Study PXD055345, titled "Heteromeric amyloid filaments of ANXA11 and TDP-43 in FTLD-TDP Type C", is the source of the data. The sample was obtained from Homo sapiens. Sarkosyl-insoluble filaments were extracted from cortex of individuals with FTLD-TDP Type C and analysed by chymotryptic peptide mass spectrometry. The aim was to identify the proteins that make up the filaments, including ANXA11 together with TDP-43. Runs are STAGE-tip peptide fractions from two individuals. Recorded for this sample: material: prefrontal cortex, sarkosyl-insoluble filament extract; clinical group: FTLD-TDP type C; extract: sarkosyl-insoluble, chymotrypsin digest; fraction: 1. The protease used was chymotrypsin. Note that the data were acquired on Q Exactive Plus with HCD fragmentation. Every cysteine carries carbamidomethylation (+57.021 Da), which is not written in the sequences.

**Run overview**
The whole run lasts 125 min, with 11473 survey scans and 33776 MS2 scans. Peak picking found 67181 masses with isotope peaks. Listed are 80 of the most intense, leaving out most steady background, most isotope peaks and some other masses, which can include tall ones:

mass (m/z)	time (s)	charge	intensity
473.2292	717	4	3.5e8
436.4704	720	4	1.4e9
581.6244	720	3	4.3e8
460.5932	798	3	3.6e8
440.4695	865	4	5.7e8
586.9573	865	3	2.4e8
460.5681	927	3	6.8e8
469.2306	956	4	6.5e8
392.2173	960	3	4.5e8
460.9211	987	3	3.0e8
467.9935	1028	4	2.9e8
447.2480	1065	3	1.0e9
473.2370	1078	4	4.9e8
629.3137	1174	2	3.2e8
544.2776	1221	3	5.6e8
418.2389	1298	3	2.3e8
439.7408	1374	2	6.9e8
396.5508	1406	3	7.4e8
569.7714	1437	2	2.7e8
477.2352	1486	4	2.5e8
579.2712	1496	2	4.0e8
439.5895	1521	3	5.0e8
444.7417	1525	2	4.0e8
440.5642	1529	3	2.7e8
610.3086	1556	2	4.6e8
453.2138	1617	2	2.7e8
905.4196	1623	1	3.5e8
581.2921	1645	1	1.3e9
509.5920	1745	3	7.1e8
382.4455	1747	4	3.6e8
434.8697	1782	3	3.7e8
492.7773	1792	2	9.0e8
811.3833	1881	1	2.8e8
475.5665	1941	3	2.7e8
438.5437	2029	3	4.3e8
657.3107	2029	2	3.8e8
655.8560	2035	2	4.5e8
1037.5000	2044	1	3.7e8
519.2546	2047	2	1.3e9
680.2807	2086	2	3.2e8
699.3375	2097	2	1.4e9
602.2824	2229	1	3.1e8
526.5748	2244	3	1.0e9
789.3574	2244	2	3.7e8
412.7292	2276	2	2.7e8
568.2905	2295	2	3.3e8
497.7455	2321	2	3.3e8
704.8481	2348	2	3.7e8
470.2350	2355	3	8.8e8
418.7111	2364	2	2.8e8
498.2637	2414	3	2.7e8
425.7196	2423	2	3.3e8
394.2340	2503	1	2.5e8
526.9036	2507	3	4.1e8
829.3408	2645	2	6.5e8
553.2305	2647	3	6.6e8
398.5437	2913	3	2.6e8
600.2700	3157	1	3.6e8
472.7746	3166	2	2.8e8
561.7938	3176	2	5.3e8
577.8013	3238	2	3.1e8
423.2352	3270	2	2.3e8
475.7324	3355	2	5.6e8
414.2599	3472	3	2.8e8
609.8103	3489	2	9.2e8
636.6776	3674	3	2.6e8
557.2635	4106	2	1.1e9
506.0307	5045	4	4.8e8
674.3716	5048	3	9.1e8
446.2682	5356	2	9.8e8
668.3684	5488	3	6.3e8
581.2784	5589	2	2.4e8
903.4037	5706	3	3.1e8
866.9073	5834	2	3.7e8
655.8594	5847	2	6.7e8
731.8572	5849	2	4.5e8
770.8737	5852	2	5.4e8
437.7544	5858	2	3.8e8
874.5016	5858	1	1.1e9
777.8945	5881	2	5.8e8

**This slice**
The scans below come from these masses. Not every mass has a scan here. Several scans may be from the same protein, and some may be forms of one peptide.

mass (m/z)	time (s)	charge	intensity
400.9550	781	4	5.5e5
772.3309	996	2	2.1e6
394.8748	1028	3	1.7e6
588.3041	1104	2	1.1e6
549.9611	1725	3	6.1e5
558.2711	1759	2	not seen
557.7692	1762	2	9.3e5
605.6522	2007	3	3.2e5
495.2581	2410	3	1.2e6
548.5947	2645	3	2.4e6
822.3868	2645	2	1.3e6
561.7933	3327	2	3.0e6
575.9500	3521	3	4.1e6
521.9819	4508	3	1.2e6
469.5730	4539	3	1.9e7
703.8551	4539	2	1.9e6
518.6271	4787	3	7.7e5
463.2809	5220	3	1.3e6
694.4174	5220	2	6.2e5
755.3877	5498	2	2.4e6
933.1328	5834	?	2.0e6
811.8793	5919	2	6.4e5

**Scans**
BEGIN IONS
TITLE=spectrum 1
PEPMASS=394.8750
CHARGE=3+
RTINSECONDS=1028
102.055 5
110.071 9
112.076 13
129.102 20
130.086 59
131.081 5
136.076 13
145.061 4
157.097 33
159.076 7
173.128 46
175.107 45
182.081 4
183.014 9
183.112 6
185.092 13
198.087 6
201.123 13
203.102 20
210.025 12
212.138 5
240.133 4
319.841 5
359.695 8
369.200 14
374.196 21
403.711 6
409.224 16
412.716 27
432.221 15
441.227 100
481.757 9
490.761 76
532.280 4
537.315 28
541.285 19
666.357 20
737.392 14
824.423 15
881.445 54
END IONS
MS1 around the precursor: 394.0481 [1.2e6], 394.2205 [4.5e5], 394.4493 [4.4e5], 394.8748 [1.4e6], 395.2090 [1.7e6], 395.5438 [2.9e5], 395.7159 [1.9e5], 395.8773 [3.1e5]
Proposed peptide: TTVGSAEKRAY, probability 99%
From: Fatty acid synthase (FASN, P49327)
Ions assigned: 182.081: y1; 537.315: y4; 666.357: y5; 737.392: y6; 369.200: y6(2+); 824.423: y7; 412.716: y7(2+); 881.445: y8; 441.227: y8(2+); 490.761: y9(2+); 541.285: y10(2+); 203.102: b2; 403.711: y7-18(2+); 432.221: y8-18(2+); 481.757: y9-18(2+); 532.280: y10-18(2+); 185.092: b2-18; 175.107: a2; 129.102: internal-VG-28; 131.081: internal-SA-28; 145.061: internal-GS; 157.097: internal-VG; 159.076: internal-SA; 173.128: internal-TV-28; 183.112: internal-TV-18; 201.123: internal-TV; 102.055: imm(E); 136.076: imm(Y)

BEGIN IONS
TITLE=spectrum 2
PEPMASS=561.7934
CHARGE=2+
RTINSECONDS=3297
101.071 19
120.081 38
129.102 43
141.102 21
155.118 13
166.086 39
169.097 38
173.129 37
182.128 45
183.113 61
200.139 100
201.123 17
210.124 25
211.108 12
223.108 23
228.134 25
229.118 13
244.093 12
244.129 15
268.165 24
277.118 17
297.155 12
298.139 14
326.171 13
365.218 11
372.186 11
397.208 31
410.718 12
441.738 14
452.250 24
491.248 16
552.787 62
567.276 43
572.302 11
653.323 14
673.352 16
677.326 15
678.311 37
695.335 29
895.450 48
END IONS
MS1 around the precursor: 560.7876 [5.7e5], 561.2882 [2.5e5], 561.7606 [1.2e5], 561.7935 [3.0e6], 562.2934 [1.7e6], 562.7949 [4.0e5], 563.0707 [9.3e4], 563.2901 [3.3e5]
Proposed peptide: QVSLQDKTGF, probability 99%
From: Chymotrypsinogen A (P00766, Bos taurus) (or a close relative), a common contaminant
Ions assigned: 166.086: y1; 223.108: y2; 452.250: y4; 567.276: y5; 695.335: y6; 895.450: y8; 228.134: b2; 677.326: y6-18; 678.311: y6-17; 210.124: b2-18; 211.108: b2-17; 297.155: b3-18; 298.139: b3-17; 653.323: b6-18; 441.738: b8-18(2+); 101.071: a1; 200.139: a2; 552.787: p-18(2+); 173.129: internal-SL-28; 183.113: internal-SL-18; 201.123: internal-SL; 244.093: internal-QD; 244.129: internal-DK; 372.186: internal-QDK; 120.081: imm(F)

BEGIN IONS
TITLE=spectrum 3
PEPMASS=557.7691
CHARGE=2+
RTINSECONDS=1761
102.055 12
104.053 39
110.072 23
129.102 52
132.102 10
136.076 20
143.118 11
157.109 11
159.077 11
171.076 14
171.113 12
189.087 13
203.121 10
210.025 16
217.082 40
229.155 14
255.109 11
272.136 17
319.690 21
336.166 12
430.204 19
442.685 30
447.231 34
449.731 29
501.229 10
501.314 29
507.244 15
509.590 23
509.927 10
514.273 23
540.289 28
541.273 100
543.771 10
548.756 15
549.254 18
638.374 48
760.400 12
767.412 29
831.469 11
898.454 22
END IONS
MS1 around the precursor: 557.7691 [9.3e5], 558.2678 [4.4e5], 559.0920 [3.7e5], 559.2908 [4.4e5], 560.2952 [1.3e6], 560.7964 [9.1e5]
Proposed peptide: TDMEHNRVL, probability 99%
From: Fatty acid synthase (FASN, P49327)
Ions assigned: 132.102: y1; 501.314: y4; 638.374: y5; 319.690: y5(2+); 767.412: y6; 898.454: y7; 449.731: y7(2+); 507.244: y8(2+); 217.082: b2; 442.685: b7(2+); 189.087: a2; 549.254: p-17(2+); 102.055: imm(E); 104.053: imm(M); 110.072: imm(H)

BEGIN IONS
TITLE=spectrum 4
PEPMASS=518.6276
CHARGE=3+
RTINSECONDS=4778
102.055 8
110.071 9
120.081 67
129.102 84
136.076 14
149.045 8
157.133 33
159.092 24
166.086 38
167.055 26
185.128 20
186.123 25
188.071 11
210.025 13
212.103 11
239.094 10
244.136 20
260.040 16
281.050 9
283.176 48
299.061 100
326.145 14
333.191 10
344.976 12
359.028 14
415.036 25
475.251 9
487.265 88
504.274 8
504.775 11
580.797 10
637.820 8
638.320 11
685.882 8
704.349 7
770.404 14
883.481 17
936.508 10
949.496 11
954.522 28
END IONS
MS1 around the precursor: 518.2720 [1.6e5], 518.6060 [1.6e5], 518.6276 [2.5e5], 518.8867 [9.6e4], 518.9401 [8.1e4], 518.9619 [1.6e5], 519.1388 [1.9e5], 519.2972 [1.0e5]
Proposed peptide: LATGKLSPDAIPGKW, probability 90%
From: Fatty acid synthase (FASN, P49327)
Ions assigned: 333.191: y2; 487.265: y4; 244.136: y4(2+); 185.128: b2; 883.481: b9; 954.522: b10; 936.508: b10-18; 157.133: a2; 283.176: internal-PGK; 159.092: imm(W)

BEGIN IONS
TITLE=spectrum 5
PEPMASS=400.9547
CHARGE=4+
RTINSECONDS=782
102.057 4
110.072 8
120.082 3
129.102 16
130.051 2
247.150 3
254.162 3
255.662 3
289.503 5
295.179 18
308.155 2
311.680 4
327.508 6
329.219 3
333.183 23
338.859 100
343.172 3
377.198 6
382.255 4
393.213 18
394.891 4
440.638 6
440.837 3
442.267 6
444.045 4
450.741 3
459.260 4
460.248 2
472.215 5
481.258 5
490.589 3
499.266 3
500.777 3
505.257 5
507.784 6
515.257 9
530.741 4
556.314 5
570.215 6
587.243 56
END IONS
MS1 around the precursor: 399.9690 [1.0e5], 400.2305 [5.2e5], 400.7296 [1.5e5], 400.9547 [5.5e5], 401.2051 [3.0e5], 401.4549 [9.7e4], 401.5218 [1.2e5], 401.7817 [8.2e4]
Proposed peptide: RGEEDPRKQQARM, probability 99%
From: Calcium-dependent secretion activator 1 (CADPS, Q9ULU8)
Ions assigned: 377.198: y3; 505.257: y4; 459.260: y7(2+); 507.784: y8(2+); 338.859: y8(3+); 343.172: b3; 472.215: b4; 587.243: b5; 450.741: y7-17(2+); 570.215: b5-17; 254.162: internal-PR; 382.255: internal-PRK; 102.057: imm(E)

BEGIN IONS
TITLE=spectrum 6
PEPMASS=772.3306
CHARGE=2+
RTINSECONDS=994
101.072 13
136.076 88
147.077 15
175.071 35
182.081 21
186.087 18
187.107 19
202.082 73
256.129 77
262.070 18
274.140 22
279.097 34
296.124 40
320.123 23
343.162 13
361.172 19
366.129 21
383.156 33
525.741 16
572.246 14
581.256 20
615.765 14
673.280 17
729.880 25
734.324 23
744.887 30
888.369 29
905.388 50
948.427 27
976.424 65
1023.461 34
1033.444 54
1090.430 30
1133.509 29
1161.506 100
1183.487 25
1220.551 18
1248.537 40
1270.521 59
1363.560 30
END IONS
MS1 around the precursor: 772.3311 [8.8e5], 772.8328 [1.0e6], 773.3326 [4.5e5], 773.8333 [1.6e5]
Proposed peptide: SSVSCGRGNAGQSNY, probability 99%
From: Fatty acid synthase (FASN, P49327)
Ions assigned: 182.081: y1; 296.124: y2; 383.156: y3; 1023.461: y10; 1183.487: y11; 1270.521: y12; 175.071: b2; 274.140: b3; 361.172: b4; 734.324: b7; 905.388: b9; 976.424: b10; 1033.444: b11; 1161.506: b12; 581.256: b12(2+); 1248.537: b13; 279.097: y2-17; 366.129: y3-17; 948.427: y9-18; 256.129: b3-18; 343.162: b4-18; 888.369: b9-17; 572.246: b12-18(2+); 615.765: b13-18(2+); 673.280: b14-17(2+); 147.077: a2; 1133.509: a12; 1220.551: a13; 186.087: internal-NA; 187.107: internal-SV; 202.082: internal-SN; 101.072: imm(Q); 136.076: imm(Y)

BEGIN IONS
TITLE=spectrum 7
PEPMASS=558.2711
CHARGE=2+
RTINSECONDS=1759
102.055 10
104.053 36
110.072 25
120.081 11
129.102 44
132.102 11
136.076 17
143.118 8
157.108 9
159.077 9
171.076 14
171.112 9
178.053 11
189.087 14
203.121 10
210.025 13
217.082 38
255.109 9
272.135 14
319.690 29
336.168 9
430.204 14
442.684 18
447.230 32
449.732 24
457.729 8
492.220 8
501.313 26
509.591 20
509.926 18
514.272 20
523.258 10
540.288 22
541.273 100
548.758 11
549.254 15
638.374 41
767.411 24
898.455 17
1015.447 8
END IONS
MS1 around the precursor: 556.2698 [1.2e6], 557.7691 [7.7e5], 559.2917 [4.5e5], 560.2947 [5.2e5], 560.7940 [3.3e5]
Proposed peptide: TDMEHNRVL via the M+1 peak, probability 99%
From: Fatty acid synthase (FASN, P49327)
Ions assigned: 132.102: y1; 501.313: y4; 638.374: y5; 319.690: y5(2+); 767.411: y6; 898.455: y7; 449.732: y7(2+); 217.082: b2; 442.684: b7(2+); 492.220: b8(2+); 189.087: a2; 548.758: p-18(2+); 549.254: p-17(2+); 102.055: imm(E); 104.053: imm(M); 110.072: imm(H)

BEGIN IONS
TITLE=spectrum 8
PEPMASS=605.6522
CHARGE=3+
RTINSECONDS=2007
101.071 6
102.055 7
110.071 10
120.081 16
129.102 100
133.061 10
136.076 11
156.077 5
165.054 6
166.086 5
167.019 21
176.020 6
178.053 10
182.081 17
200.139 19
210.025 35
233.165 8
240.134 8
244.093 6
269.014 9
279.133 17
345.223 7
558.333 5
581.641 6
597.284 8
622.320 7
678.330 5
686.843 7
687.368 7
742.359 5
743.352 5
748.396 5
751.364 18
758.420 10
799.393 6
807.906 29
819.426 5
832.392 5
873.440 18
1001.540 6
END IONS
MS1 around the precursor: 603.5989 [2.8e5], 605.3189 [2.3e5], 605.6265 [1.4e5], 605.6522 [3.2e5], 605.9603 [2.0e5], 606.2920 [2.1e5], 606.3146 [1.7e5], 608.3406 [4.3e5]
Proposed peptide: AKIEENQKDAENVGRL via the M+1 peak, probability 99%
From: Calcium-dependent secretion activator 1 (CADPS, Q9ULU8)
Ions assigned: 345.223: y3; 558.333: y5; 758.420: y7; 873.440: y8; 1001.540: y9; 622.320: y11(2+); 686.843: y12(2+); 751.364: y13(2+); 807.906: y14(2+); 581.641: y15(3+); 200.139: b2; 678.330: y12-17(2+); 742.359: y13-18(2+); 799.393: y14-17(2+); 101.071: imm(Q); 102.055: imm(E)

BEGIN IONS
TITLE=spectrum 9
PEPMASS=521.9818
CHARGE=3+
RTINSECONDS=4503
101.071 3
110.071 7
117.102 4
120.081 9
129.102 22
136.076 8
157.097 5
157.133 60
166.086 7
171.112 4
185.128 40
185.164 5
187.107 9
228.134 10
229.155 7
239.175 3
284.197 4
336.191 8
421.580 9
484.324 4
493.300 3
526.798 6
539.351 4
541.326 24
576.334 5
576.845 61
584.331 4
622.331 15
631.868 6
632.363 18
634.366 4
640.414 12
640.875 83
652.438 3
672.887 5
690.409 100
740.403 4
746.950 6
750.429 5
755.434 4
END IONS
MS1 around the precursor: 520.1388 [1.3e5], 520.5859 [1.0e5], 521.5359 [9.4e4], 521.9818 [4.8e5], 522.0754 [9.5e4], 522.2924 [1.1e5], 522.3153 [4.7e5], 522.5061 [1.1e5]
Proposed peptide: ALVQAGIRDGVVRPL, probability 99%
From: Fatty acid synthase (FASN, P49327)
Ions assigned: 229.155: y2; 484.324: y4; 640.414: y6; 755.434: y7; 541.326: y10(2+); 576.845: y11(2+); 640.875: y12(2+); 690.409: y13(2+); 746.950: y14(2+); 185.128: b2; 284.197: b3; 631.868: y12-18(2+); 632.363: y12-17(2+); 157.133: a2; 129.102: internal-GV-28; 157.097: internal-GV; 171.112: internal-GI; 228.134: internal-VQ; 101.071: imm(Q)

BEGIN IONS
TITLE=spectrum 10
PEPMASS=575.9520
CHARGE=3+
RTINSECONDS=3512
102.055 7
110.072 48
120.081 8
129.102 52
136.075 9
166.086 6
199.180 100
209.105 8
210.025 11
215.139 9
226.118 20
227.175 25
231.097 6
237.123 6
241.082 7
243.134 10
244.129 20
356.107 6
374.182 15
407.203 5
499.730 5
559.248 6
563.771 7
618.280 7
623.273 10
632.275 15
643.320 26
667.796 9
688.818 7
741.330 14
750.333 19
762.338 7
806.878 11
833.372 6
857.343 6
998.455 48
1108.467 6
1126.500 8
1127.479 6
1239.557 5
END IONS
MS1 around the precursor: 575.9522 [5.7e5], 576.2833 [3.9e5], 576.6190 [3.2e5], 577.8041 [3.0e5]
Proposed peptide: LLEEDKPEEPTAHAF, probability 90%
From: Fatty acid synthase (FASN, P49327)
Ions assigned: 166.086: y1; 237.123: y2; 374.182: y3; 643.320: y6; 998.455: y9; 499.730: y9(2+); 750.333: y13(2+); 806.878: y14(2+); 227.175: b2; 741.330: y13-18(2+); 199.180: a2; 209.105: internal-AH; 215.139: internal-LE-28; 243.134: internal-LE; 244.129: internal-DK; 407.203: internal-PTAH; 102.055: imm(E); 110.072: imm(H); 120.081: imm(F)

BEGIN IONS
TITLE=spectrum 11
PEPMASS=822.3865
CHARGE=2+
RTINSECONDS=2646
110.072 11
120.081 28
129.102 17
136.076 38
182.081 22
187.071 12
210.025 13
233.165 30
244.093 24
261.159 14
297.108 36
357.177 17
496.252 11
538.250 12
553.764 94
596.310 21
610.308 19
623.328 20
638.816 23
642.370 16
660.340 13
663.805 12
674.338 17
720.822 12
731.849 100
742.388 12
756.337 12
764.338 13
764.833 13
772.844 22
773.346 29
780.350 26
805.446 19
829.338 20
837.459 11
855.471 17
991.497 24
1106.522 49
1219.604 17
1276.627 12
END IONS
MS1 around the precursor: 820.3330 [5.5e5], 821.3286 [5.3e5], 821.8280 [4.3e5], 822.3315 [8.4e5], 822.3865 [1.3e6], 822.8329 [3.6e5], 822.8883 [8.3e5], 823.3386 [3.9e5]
Proposed peptide: RAKTGGAYGEDLGADY, probability 99%
From: Fatty acid synthase (FASN, P49327)
Ions assigned: 182.081: y1; 297.108: y2; 538.250: y5; 642.370: b7; 991.497: b10; 496.252: b10(2+); 1106.522: b11; 553.764: b11(2+); 1219.604: b12; 610.308: b12(2+); 1276.627: b13; 638.816: b13(2+); 674.338: b14(2+); 731.849: b15(2+); 187.071: internal-GE; 244.093: internal-GAD; 357.177: internal-DLGA; 136.076: imm(Y)

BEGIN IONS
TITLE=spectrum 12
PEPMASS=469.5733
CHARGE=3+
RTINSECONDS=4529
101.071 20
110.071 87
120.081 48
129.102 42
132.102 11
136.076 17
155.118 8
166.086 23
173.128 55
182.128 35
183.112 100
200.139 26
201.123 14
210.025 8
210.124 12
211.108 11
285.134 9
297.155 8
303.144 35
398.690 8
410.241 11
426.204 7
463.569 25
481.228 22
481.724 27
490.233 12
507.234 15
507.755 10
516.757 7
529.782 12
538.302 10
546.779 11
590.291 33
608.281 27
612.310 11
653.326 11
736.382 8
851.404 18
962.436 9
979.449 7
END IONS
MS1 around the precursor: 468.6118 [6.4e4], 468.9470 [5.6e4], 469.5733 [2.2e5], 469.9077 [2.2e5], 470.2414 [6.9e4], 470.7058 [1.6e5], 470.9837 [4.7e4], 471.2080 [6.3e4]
Against scan 2, the neutral mass is about 284.13 Da heavier. Shared peaks include scan 2's y1. Moved by the same mass: that scan's y2 to 507.234 (y4 here), y4 to 736.382 (y6 here), y5 to 851.404 (y7 here), y6 to 979.449 (y8 here).
Proposed peptide: QVSLQDKTGFHF, probability 99%
From: Chymotrypsinogen A (P00766, Bos taurus) (or a close relative), a common contaminant
Ions assigned: 166.086: y1; 303.144: y2; 507.234: y4; 608.281: y5; 736.382: y6; 851.404: y7; 426.204: y7(2+); 979.449: y8; 490.233: y8(2+); 546.779: y9(2+); 590.291: y10(2+); 285.134: y2-18; 962.436: y8-17; 481.228: y8-18(2+); 481.724: y8-17(2+); 210.124: b2-18; 211.108: b2-17; 297.155: b3-18; 410.241: b4-18; 538.302: b5-18; 653.326: b6-18; 612.310: b11-18(2+); 101.071: a1; 200.139: a2; 463.569: p-18(3+); 173.128: internal-SL-28; 183.112: internal-SL-18; 201.123: internal-SL; 110.071: imm(H); 120.081: imm(F)

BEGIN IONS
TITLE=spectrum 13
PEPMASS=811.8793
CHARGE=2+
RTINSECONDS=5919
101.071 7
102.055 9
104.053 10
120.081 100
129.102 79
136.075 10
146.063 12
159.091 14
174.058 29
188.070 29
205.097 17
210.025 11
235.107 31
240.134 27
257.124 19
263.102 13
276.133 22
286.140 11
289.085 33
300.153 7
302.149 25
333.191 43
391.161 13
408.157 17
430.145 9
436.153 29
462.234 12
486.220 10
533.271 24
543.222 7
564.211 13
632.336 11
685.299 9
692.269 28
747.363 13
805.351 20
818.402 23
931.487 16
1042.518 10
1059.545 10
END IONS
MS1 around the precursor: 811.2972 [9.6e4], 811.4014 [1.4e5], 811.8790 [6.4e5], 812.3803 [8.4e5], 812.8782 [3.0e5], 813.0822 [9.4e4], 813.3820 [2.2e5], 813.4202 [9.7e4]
Proposed peptide: [Acetyl]-MDFQQLADVAEKW, probability 99%
From: Maturin (MTURN, Q8N3F0)
Ions assigned: 205.097: y1; 333.191: y2; 462.234: y3; 533.271: y4; 632.336: y5; 747.363: y6; 818.402: y7; 931.487: y8; 1059.545: y9; 174.058: b1; 289.085: b2; 436.153: b3; 564.211: b4; 692.269: b5; 805.351: b6; 1042.518: y9-17; 146.063: a1; 408.157: a3; 235.107: internal-DF-28; 257.124: internal-QQ; 263.102: internal-DF; 276.133: internal-FQ; 286.140: internal-ADV; 300.153: internal-LAD; 391.161: internal-DFQ; 101.071: imm(Q); 102.055: imm(E); 104.053: imm(M); 120.081: imm(F); 159.091: imm(W)

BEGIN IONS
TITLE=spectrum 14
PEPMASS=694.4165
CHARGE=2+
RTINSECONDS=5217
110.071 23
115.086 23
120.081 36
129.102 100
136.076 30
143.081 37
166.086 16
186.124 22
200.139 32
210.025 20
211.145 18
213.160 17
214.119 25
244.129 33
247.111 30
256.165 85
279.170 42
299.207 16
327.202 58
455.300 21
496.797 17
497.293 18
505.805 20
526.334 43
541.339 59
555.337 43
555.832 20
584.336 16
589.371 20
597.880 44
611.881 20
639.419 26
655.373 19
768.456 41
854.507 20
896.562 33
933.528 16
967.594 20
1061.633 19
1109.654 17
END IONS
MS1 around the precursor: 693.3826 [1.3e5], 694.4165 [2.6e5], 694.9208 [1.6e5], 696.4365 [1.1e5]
Proposed peptide: AALAKAIEKNVLF, probability 99%
From: cAMP-dependent protein kinase type I-alpha regulatory subunit (PRKAR1A, P10644)
Ions assigned: 166.086: y1; 279.170: y2; 933.528: y8; 1061.633: y9; 143.081: b2; 256.165: b3; 327.202: b4; 455.300: b5; 526.334: b6; 639.419: b7; 768.456: b8; 896.562: b9; 505.805: b10(2+); 1109.654: b11; 555.337: b11(2+); 611.881: b12(2+); 496.797: b10-18(2+); 497.293: b10-17(2+); 115.086: a2; 299.207: a4; 186.124: internal-NV-28; 200.139: internal-AK; 213.160: internal-VL; 214.119: internal-NV; 120.081: imm(F)

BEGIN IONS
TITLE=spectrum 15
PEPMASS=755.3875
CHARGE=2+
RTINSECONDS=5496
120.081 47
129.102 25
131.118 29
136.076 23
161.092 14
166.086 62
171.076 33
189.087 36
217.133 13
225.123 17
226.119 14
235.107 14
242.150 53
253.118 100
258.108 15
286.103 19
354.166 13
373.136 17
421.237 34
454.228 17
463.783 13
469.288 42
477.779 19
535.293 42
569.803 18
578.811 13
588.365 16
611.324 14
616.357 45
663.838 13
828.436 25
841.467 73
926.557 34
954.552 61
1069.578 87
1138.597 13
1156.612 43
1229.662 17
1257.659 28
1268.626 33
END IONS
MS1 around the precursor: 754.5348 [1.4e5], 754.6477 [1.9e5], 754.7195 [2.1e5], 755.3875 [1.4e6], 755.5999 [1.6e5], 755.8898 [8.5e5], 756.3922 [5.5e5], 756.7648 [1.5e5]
Proposed peptide: LQARFPQLDSTSF, probability 99%
From: Fatty acid synthase (FASN, P49327)
Ions assigned: 166.086: y1; 253.118: y2; 354.166: y3; 1268.626: y11; 242.150: b2; 469.288: b4; 616.357: b5; 841.467: b7; 421.237: b7(2+); 954.552: b8; 477.779: b8(2+); 1069.578: b9; 535.293: b9(2+); 1156.612: b10; 578.811: b10(2+); 1257.659: b11; 235.107: y2-18; 225.123: b2-17; 1138.597: b10-18; 569.803: b10-18(2+); 663.838: b12-18(2+); 588.365: a5; 926.557: a8; 1229.662: a11; 161.092: internal-ST-28; 171.076: internal-ST-18; 189.087: internal-ST; 226.119: internal-PQ; 454.228: internal-PQLD; 120.081: imm(F)

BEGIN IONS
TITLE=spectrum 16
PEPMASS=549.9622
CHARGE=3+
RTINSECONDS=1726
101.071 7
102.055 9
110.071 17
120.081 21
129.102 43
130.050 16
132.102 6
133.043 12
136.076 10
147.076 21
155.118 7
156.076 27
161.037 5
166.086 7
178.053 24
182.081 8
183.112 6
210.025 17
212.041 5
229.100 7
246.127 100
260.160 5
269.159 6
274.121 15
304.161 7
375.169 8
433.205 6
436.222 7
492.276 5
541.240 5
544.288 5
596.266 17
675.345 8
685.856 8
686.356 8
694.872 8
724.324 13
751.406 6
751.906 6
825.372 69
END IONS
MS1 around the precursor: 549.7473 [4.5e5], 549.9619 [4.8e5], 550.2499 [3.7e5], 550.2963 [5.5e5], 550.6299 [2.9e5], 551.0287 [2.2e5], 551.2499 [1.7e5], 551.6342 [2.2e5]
Proposed peptide: FERLEKEEAKQIQ, probability 80%
From: cAMP-dependent protein kinase type I-alpha regulatory subunit (PRKAR1A, P10644), if the peptide is right
Ions assigned: 147.076: y1; 260.160: y2; 675.345: b5; 751.406: b12(2+); 130.050: y1-17; 685.856: b11-18(2+); 544.288: p-17(3+); 101.071: imm(Q); 102.055: imm(E); 120.081: imm(F); 686.356: b11-18(2+) M+1; 751.906: b12(2+) M+1

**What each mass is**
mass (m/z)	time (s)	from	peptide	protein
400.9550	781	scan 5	RGEEDPRKQQARM	CADPS
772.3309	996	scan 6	SSVSCGRGNAGQSNY	FASN
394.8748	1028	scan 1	TTVGSAEKRAY	FASN
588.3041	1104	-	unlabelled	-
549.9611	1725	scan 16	FERLEKEEAKQIQ (uncertain)	PRKAR1A, if the peptide is right
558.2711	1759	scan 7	TDMEHNRVL via the M+1 peak	FASN
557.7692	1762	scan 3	TDMEHNRVL	FASN
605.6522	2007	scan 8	AKIEENQKDAENVGRL via the M+1 peak	CADPS
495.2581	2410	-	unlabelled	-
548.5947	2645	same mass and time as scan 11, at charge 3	RAKTGGAYGEDLGADY	FASN
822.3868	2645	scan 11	RAKTGGAYGEDLGADY	FASN
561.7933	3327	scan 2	QVSLQDKTGF	Chymotrypsinogen A (P00766) of Bos taurus (or a close relative), a contaminant
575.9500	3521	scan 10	LLEEDKPEEPTAHAF	FASN
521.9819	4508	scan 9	ALVQAGIRDGVVRPL	FASN
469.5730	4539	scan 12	QVSLQDKTGFHF	Chymotrypsinogen A (P00766) of Bos taurus (or a close relative), a contaminant
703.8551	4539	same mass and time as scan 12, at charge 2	QVSLQDKTGFHF	Chymotrypsinogen A (P00766) of Bos taurus (or a close relative), a contaminant
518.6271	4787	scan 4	LATGKLSPDAIPGKW	FASN
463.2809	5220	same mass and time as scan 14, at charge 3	AALAKAIEKNVLF	PRKAR1A
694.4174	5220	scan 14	AALAKAIEKNVLF	PRKAR1A
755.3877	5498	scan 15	LQARFPQLDSTSF	FASN
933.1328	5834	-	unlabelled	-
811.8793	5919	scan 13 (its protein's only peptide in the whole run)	[Acetyl]-MDFQQLADVAEKW	MTURN (rests on one peptide)

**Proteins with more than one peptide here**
- Scans 1, 3, 4, 6, 7, 9, 10, 11 and 15: 8 peptides of Fatty acid synthase (FASN, P49327). These scans cover residues 1518-1532, 1578-1592, 1697-1720, 1812-1826, 2020-2034, 2376-2384 and 2447-2462 of its 2511 residues.
- Scans 2 and 12: 2 peptides of Chymotrypsinogen A (P00766, Bos taurus), a common contaminant. These scans cover residues 30-41 of its 245 residues. Each could also come from a close relative.
- Scans 5 and 8: 2 peptides of Calcium-dependent secretion activator 1 (CADPS, Q9ULU8). These scans cover residues 246-258 and 857-872 of its 1353 residues.